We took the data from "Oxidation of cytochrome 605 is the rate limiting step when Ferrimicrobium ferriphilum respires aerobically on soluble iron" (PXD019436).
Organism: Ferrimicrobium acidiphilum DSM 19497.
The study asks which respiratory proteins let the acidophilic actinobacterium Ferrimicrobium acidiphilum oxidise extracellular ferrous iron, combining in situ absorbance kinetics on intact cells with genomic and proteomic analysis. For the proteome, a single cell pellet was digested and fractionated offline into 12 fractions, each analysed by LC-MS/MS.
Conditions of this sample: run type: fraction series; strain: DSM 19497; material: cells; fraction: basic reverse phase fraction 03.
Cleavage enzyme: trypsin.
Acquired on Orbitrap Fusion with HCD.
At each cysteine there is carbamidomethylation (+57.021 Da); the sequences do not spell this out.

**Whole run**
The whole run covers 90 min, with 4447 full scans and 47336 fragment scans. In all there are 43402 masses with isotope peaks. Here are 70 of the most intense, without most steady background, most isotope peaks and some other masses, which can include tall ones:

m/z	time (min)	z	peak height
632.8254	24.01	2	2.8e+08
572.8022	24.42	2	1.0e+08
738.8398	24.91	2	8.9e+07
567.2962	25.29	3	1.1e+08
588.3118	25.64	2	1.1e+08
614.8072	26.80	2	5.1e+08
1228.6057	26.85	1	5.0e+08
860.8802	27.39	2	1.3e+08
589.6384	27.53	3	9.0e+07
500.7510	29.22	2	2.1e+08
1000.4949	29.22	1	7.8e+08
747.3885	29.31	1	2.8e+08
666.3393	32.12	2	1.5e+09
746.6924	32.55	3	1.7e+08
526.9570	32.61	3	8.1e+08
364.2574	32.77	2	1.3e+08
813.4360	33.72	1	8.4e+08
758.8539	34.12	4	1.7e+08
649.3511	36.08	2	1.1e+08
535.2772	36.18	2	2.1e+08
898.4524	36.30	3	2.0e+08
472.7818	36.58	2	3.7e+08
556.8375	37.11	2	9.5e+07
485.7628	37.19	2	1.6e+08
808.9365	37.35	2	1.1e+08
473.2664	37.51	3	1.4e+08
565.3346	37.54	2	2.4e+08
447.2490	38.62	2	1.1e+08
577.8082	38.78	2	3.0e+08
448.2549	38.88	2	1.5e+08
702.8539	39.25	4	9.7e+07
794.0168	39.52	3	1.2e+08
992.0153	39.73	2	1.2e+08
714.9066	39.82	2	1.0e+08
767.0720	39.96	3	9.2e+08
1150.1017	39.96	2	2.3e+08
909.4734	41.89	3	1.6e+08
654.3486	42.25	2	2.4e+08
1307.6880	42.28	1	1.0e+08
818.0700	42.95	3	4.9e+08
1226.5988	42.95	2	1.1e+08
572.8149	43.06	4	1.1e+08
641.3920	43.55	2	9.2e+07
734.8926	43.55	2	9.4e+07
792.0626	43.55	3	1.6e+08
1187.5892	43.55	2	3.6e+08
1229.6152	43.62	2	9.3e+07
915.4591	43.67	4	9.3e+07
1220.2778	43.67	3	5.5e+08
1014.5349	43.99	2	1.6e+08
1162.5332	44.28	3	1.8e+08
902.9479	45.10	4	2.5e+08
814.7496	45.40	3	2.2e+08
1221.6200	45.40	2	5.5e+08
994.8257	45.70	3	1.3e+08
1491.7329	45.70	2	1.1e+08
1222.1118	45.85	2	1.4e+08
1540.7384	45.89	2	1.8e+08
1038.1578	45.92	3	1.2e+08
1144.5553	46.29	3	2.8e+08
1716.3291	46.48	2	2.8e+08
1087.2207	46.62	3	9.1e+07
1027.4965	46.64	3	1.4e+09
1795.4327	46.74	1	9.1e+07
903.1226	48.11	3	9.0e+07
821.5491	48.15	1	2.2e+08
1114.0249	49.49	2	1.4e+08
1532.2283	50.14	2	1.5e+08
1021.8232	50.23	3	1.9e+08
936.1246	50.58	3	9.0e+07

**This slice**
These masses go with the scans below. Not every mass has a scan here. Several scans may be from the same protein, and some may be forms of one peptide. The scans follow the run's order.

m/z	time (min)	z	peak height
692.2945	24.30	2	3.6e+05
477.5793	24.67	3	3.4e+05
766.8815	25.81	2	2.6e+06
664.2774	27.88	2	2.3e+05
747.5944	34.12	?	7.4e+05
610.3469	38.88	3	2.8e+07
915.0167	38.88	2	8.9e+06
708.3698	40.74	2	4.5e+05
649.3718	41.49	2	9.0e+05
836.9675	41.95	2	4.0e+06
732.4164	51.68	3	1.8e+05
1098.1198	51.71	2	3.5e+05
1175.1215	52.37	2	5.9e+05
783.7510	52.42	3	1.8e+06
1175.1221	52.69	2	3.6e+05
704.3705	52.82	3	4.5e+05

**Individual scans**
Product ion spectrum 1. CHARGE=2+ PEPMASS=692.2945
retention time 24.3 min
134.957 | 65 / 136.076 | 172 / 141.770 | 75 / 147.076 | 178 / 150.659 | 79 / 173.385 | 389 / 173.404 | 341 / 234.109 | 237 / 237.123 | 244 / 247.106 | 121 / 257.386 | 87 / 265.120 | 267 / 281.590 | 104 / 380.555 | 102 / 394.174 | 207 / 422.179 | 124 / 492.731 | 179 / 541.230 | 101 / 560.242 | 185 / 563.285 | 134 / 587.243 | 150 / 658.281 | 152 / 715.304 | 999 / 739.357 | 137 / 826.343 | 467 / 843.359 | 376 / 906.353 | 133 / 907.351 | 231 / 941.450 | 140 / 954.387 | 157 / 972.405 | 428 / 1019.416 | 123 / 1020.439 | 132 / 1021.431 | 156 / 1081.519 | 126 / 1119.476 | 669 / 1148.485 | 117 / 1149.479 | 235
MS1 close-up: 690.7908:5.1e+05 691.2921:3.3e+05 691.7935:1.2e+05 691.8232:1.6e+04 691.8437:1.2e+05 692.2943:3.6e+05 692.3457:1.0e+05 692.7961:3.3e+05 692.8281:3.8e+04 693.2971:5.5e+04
Explained peaks:
immonium Y: 136.076
a2: 237.123
b2-H2O: 247.106
b2: 265.120
b3-H2O: 394.174
y8++: 422.179
b4: 541.230
y10++: 560.242
y5: 587.243
y6: 658.281
y7: 715.304
y8-NH3: 826.343
y8: 843.359
y9-H2O: 954.387
y9: 972.405
y10: 1119.476
Suggested sequence: YTFEQGANESTH (prob. 99%)
Source protein: Polyketide cyclase / dehydrase and lipid transport (FEAC_02840, A0A0D8FYV1)

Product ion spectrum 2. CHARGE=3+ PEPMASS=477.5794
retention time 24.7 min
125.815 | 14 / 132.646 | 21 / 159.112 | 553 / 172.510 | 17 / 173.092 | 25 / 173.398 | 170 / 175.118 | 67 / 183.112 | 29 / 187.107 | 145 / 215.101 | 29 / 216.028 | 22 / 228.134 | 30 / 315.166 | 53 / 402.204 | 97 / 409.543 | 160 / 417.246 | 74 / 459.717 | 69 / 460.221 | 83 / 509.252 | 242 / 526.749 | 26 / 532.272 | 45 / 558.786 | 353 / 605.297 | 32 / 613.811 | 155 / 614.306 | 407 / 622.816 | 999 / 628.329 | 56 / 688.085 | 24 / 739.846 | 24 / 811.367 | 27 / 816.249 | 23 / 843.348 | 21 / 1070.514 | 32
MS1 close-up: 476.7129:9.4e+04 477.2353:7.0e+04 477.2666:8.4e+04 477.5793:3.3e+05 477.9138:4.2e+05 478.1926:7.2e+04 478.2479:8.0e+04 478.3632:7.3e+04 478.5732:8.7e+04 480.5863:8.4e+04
Explained peaks:
a2: 159.112
y1: 175.118
b2: 187.107
int VD: 215.101
int VQ: 228.134
b3: 315.166
y6++: 402.204
y3: 417.246
y7++: 459.717
y8++: 509.252
y4: 532.272
y9++: 558.786
y10-H2O++: 613.811
y10-NH3++: 614.306
y10++: 622.816
b6: 628.329
Suggested sequence: SVQVVDRDDLER (prob. 99%)
Source protein: Polyketide cyclase / dehydrase and lipid transport (FEAC_02840, A0A0D8FYV1)

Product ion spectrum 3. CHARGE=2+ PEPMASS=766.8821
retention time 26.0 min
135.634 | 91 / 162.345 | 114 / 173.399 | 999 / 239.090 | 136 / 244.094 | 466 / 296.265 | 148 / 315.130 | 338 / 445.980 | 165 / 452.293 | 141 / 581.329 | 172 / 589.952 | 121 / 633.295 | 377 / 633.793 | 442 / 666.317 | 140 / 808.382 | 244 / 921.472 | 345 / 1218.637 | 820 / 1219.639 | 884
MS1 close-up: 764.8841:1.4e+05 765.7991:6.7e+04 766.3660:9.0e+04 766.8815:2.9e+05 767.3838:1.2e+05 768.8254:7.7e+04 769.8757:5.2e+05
Explained peaks:
b2: 244.094
b3: 315.130
y6: 666.317
y8: 808.382
y9: 921.472
y12: 1218.637
y12 isotope: 1219.639
Suggested sequence: NEAPTVIAAESSTSR (prob. 90%)
Source protein: Leucine-binding protein domain-containing protein (FEAC_01550, A0A0D8FY18)

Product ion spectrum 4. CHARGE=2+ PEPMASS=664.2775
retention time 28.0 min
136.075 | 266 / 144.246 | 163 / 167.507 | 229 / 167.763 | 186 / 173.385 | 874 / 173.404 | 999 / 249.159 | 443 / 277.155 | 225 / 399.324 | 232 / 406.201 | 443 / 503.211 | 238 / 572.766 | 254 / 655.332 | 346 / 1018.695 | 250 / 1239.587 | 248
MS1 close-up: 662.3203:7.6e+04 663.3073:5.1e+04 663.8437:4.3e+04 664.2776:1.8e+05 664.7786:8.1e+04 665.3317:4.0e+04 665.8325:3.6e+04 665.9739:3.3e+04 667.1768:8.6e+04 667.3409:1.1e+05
Explained peaks:
immonium Y: 136.075
a2: 249.159
b2: 277.155
b3: 406.201
Suggested sequence: YLEMSQQDENA (prob. 40%)
Source protein: Trigger factor (tig, A0A0D8FY46), if the peptide is right

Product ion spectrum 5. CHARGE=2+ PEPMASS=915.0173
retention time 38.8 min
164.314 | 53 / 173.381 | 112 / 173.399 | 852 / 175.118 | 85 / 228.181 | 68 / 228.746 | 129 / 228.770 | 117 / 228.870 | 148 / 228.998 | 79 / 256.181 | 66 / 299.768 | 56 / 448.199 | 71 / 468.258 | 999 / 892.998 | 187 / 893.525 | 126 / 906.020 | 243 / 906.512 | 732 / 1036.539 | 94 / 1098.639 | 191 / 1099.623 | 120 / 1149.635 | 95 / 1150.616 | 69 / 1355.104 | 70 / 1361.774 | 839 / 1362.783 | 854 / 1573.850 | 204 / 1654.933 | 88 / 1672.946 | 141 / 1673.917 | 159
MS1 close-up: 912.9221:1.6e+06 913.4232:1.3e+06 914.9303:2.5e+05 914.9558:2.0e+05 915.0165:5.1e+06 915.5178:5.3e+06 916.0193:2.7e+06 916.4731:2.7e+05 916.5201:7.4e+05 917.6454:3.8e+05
Explained peaks:
y1: 175.118
a2: 228.181
b2: 256.181
b4: 468.258
precursor-H2O++: 906.020
precursor-NH3++: 906.512
y10: 1036.539
b10: 1098.639
y11: 1149.635
y13: 1361.774
y13 isotope: 1362.783
y15: 1573.850
b16: 1654.933
y16: 1672.946
Suggested sequence: RVPDLVISFAPASVTTR (prob. 90%)
Source protein: Leucine-binding protein domain-containing protein (FEAC_01550, A0A0D8FY18)

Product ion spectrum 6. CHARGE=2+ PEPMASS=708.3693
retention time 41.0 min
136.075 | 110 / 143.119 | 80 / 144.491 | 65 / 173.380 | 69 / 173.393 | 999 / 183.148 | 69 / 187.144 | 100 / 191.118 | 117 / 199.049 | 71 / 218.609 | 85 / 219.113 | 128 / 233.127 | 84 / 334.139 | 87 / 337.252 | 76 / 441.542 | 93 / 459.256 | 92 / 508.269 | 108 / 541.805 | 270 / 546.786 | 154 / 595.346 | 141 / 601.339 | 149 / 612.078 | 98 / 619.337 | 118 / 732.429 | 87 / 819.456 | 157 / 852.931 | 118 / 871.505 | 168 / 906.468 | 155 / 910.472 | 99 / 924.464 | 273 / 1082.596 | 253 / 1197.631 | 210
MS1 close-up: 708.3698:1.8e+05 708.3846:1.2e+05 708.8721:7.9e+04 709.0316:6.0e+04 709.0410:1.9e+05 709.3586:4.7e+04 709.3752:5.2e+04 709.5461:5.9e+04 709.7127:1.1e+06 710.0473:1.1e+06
Explained peaks:
a2: 191.118
b2: 219.113
b3: 334.139
y4: 459.256
y9++: 541.805
y7: 871.505
y9: 1082.596
y10: 1197.631
Suggested sequence: AFDPNWILNPTK (prob. 90%)
Source protein: Putative FAD-linked oxidoreductase (FEAC_02110, A0A0D8FY07)

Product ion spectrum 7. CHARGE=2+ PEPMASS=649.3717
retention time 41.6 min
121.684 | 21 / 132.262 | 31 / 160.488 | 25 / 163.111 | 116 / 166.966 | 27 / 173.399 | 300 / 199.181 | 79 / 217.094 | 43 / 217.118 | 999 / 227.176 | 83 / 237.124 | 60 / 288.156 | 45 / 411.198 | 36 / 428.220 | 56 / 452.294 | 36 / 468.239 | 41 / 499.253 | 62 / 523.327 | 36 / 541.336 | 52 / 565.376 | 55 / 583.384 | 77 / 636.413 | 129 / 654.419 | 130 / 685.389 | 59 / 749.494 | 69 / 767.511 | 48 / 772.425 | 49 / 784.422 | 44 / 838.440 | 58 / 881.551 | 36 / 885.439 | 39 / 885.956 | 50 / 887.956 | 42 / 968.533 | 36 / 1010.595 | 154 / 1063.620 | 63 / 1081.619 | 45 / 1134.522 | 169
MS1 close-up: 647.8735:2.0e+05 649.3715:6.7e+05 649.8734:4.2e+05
Explained peaks:
a2: 199.181
y2: 217.118
b2: 227.176
y3: 288.156
b6-H2O: 565.376
b6: 583.384
b7-H2O: 636.413
b7: 654.419
b8-H2O: 749.494
b8: 767.511
b9: 881.551
b10: 1010.595
b11-H2O: 1063.620
b11: 1081.619
Suggested sequence: LLATLAALNEAPT (prob. 99%)
Source protein: Leucine-binding protein domain-containing protein (FEAC_01550, A0A0D8FY18)

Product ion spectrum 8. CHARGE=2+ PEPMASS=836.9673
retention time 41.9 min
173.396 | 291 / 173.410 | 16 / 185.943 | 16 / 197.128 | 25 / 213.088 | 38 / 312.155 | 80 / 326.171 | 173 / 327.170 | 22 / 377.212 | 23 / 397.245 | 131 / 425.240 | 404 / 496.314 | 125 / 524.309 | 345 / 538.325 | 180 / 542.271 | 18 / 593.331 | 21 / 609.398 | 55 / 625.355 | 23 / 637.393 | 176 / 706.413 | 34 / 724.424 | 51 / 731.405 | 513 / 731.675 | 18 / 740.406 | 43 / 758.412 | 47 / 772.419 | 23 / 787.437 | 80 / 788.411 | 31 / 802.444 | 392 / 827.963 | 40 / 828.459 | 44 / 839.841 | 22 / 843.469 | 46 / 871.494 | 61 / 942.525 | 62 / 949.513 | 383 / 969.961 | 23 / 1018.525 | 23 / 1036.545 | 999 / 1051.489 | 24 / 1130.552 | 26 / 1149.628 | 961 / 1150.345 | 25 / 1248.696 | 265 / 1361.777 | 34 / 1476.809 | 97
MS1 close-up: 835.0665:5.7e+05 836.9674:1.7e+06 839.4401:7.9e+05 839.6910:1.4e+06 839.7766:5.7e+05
Relative to scan 5, this peptide measures about 156.10 Da lighter. Recurring here: that scan's y10, y11 and y13. Shifted by that mass: that scan's b4 to 312.155 (b3 here), b10 to 942.525 (b9 here).
Explained peaks:
b2: 197.128
int PD: 213.088
b3: 312.155
int PDL: 326.171
y3: 377.212
a4: 397.245
b4: 425.240
a5: 496.314
b5: 524.309
int PDLVI: 538.325
a6: 609.398
int PDLVIS: 625.355
b6: 637.393
b7-H2O: 706.413
b7: 724.424
y7: 731.405
y15++: 787.437
y8: 802.444
precursor-H2O++: 827.963
precursor-NH3++: 828.459
b8: 871.494
b9: 942.525
y9: 949.513
y10-H2O: 1018.525
y10: 1036.545
y11: 1149.628
y12: 1248.696
y13: 1361.777
y14: 1476.809
Suggested sequence: VPDLVISFAPASVTTR (prob. 99%)
Source protein: Leucine-binding protein domain-containing protein (FEAC_01550, A0A0D8FY18)

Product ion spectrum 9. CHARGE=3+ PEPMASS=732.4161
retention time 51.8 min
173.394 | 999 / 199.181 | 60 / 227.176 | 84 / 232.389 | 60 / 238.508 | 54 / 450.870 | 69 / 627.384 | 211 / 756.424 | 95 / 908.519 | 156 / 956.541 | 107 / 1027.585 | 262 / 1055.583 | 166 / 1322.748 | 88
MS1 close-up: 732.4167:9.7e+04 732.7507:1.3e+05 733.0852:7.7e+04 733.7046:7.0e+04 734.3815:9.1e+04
Explained peaks:
a2: 199.181
b2: 227.176
y6: 627.384
y7: 756.424
b8: 908.519
y9: 956.541
y10: 1027.585
b9: 1055.583
b12-H2O: 1322.748
Suggested sequence: ILEIDPINFIATVEPGVINK (prob. 90%)
Source protein: Putative FAD-linked oxidoreductase (FEAC_02110, A0A0D8FY07)

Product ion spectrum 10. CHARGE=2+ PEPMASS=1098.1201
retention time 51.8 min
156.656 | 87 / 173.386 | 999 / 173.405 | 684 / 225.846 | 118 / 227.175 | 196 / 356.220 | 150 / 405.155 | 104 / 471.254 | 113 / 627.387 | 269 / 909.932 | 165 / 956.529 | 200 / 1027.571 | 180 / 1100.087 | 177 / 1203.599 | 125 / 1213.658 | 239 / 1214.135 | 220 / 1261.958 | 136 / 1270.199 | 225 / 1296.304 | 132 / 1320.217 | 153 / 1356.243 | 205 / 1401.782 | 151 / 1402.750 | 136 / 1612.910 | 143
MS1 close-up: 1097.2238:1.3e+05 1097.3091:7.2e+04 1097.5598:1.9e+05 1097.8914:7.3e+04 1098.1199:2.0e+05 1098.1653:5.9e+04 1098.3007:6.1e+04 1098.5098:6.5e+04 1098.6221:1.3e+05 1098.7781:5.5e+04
The same neutral mass as scan 9, at another charge and at about the same time. Shared peaks include that scan's b2, y6, y9 and y10.
Explained peaks:
b2: 227.175
b3: 356.220
y6: 627.387
y9: 956.529
y10: 1027.571
y13: 1401.782
Suggested sequence: ILEIDPINFIATVEPGVINK (prob. 90%)
Source protein: Putative FAD-linked oxidoreductase (FEAC_02110, A0A0D8FY07)

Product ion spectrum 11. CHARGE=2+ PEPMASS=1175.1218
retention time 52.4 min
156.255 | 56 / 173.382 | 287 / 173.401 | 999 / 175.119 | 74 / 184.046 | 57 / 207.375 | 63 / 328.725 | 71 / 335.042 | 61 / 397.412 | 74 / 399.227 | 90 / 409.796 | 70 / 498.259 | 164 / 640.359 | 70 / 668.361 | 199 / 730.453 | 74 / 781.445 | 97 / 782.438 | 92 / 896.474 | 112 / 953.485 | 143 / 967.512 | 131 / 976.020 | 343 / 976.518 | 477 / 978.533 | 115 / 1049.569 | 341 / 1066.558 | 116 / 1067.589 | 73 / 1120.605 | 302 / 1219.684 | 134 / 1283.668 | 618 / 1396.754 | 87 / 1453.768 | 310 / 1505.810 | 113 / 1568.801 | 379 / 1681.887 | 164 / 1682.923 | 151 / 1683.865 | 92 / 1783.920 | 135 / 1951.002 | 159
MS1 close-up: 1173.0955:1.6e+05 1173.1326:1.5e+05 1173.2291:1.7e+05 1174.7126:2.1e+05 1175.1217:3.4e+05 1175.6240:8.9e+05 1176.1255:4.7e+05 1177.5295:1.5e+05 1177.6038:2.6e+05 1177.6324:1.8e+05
Explained peaks:
y1: 175.119
b4: 399.227
int PATLD: 498.259
b7: 668.361
y6: 730.453
b8: 781.445
b9: 896.474
b10: 953.485
y18-NH3++: 967.512
y18++: 976.020
y18++ isotope: 976.518
y8: 978.533
y9: 1049.569
y10: 1120.605
y11: 1283.668
y12: 1396.754
y13: 1453.768
y14: 1568.801
y15: 1681.887
y18: 1951.002
Suggested sequence: VALDPATLDGIYAATM(ox)SIELLR (prob. 99%)
Source protein: Leucine-binding protein domain-containing protein (FEAC_01550, A0A0D8FY18)

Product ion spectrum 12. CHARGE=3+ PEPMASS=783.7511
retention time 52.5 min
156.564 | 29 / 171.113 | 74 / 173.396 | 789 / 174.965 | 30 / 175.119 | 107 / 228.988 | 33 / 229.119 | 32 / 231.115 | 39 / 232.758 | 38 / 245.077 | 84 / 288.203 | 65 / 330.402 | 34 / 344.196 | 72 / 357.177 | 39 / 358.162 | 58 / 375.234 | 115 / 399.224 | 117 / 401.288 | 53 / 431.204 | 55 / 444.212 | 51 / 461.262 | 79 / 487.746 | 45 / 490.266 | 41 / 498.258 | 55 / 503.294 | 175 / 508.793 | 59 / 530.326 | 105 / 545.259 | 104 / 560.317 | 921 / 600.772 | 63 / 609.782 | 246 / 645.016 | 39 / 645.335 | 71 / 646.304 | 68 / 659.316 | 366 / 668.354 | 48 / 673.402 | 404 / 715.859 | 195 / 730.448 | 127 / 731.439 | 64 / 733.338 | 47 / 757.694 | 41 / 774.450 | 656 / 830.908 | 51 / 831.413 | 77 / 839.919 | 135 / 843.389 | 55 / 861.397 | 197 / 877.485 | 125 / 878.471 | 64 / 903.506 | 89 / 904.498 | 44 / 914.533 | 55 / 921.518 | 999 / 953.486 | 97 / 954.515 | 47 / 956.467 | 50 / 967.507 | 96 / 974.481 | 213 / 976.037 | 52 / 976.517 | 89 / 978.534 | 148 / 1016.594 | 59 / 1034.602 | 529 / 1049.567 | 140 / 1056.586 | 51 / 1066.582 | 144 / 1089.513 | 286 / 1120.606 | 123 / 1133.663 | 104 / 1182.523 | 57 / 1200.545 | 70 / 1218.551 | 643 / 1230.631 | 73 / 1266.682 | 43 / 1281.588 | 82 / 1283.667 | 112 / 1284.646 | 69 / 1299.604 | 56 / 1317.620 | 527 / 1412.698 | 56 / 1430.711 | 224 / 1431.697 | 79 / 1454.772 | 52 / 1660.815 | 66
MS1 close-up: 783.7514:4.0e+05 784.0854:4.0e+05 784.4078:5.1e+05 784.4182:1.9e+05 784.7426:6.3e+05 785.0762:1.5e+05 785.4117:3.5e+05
Same neutral mass as scan 11, in a different charge state and at about the same time. Shared peaks include that scan's b7, b10, y1, y6, y8, y9, y10 and y11.
Explained peaks:
b2: 171.113
y1: 175.119
y2: 288.203
b4: 399.224
y3: 401.288
y4: 530.326
b7: 668.354
y6: 730.448
y7: 877.485
b9-H2O: 878.471
y8-CH4SO: 914.533
b10: 953.486
y18-NH3++: 967.507
y8: 978.534
y9: 1049.567
b11: 1066.582
y10: 1120.606
y11: 1283.667
b15-H2O: 1454.772
Suggested sequence: VALDPATLDGIYAATM(ox)SIELLR (prob. 90%)
Source protein: Leucine-binding protein domain-containing protein (FEAC_01550, A0A0D8FY18)
Likely interfering peptide: PASTSTTSGALDEVLFTLGQSLR (3+, m/z 784.41): b4 357.177, y3 375.234, b5 444.212, y4 503.294, b6 545.259, y5 560.317, b7 646.304, y6 673.402, b8 733.338, y7 774.450, b10 861.397, y8 921.518, b11 974.481, y9 1034.602, b12 1089.513, y10 1133.663, b13 1218.551, b14 1317.620, b15 1430.711

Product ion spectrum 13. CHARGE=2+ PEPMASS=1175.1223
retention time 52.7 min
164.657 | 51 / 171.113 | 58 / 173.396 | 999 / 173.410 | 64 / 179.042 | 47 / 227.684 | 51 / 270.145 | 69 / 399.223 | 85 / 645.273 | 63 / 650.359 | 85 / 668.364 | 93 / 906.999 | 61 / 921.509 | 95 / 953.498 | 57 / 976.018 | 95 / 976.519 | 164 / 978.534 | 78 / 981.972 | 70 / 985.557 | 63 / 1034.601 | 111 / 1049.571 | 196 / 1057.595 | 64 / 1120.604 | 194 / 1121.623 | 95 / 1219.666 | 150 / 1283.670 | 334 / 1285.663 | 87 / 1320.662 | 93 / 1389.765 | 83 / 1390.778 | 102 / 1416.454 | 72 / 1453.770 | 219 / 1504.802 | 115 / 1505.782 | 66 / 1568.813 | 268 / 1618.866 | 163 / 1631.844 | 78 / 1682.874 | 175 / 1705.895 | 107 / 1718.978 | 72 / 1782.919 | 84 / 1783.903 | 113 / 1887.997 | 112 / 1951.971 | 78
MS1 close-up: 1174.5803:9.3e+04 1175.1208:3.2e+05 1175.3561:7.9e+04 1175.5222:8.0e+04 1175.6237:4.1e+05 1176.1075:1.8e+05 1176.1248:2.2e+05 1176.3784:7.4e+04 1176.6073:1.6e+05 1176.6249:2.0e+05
The same precursor as scan 11 and at about the same time. The peaks in common include scan 11's b10, y8, y9, y10, y11, y13, y14 and y18++.
Explained peaks:
b2: 171.113
int PAT: 270.145
b4: 399.223
b7-H2O: 650.359
b7: 668.364
b10: 953.498
y18++: 976.018
y18++ isotope: 976.519
y8: 978.534
y9: 1049.571
y10: 1120.604
y11-CH4SO: 1219.666
y11: 1283.670
y13: 1453.770
y14-CH4SO: 1504.802
y14: 1568.813
y16: 1782.919
Suggested sequence: VALDPATLDGIYAATM(ox)SIELLR (prob. 99%)
Source protein: Leucine-binding protein domain-containing protein (FEAC_01550, A0A0D8FY18)

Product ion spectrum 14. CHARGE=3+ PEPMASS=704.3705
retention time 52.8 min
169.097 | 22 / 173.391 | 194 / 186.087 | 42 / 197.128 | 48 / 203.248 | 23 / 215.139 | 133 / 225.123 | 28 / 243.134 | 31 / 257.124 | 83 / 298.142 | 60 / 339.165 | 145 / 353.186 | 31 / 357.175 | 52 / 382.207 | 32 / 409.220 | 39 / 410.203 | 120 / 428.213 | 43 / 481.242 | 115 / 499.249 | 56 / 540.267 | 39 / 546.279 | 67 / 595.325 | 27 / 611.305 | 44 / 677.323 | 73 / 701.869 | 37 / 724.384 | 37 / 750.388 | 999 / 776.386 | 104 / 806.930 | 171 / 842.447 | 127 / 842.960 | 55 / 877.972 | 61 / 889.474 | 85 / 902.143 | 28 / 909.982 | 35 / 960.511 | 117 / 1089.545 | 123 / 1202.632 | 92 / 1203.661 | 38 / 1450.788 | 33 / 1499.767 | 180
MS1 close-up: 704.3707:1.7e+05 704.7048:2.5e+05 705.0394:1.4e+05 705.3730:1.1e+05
Explained peaks:
int PA: 169.097
int NA: 186.087
a2: 215.139
b2-H2O: 225.123
b2: 243.134
int NAA: 257.124
int PAE: 298.142
y5++: 339.165
b3: 357.175
y3: 409.220
b4-H2O: 410.203
b4: 428.213
b5-H2O: 481.242
b5: 499.249
int PAEIE: 540.267
y4: 546.279
int PAEIEA: 611.305
y5: 677.323
y12++: 701.869
y13++: 750.388
y6: 776.386
y14++: 806.930
y15++: 842.447
y16++: 877.972
y7: 889.474
y8: 960.511
y9: 1089.545
y10: 1202.632
y13: 1499.767
Suggested sequence: ELNAAIPAEIEAIVMHSFR (prob. 99%)
Source protein: non-specific serine/threonine protein kinase (pknB2, A0A0D8FS20)

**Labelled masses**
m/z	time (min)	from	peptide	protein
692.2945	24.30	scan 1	YTFEQGANESTH	Polyketide cyclase / dehydrase and lipid transport (A0A0D8FYV1)
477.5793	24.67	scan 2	SVQVVDRDDLER	Polyketide cyclase / dehydrase and lipid transport (A0A0D8FYV1)
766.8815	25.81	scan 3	NEAPTVIAAESSTSR	Leucine-binding protein domain-containing protein (A0A0D8FY18)
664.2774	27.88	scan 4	YLEMSQQDENA (only a guess)	tig, if the peptide is right
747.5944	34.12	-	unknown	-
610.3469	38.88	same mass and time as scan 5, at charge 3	RVPDLVISFAPASVTTR	Leucine-binding protein domain-containing protein (A0A0D8FY18)
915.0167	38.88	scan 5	RVPDLVISFAPASVTTR	Leucine-binding protein domain-containing protein (A0A0D8FY18)
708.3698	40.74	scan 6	AFDPNWILNPTK	Putative FAD-linked oxidoreductase (A0A0D8FY07)
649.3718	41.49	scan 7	LLATLAALNEAPT	Leucine-binding protein domain-containing protein (A0A0D8FY18)
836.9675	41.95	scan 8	VPDLVISFAPASVTTR	Leucine-binding protein domain-containing protein (A0A0D8FY18)
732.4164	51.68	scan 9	ILEIDPINFIATVEPGVINK	Putative FAD-linked oxidoreductase (A0A0D8FY07)
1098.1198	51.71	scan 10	ILEIDPINFIATVEPGVINK	Putative FAD-linked oxidoreductase (A0A0D8FY07)
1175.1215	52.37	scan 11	VALDPATLDGIYAATM(ox)SIELLR	Leucine-binding protein domain-containing protein (A0A0D8FY18)
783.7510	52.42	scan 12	VALDPATLDGIYAATM(ox)SIELLR	Leucine-binding protein domain-containing protein (A0A0D8FY18)
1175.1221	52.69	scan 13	VALDPATLDGIYAATM(ox)SIELLR	Leucine-binding protein domain-containing protein (A0A0D8FY18)
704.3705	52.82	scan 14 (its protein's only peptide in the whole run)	ELNAAIPAEIEAIVMHSFR	pknB2 (rests on one peptide)

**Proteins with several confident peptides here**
- Scans 1 and 2: 2 peptides of Polyketide cyclase / dehydrase and lipid transport (FEAC_02840, A0A0D8FYV1). These scans cover residues 36-47 and 94-105 of its 156 residues.
- Scans 3, 5, 7, 8, 11, 12 and 13: 5 peptides of Leucine-binding protein domain-containing protein (FEAC_01550, A0A0D8FY18). These scans cover residues 219-258 and 303-324 of its 392 residues.
- Scans 6, 9 and 10: 2 peptides of Putative FAD-linked oxidoreductase (FEAC_02110, A0A0D8FY07). These scans cover residues 113-132 and 459-470 of its 474 residues.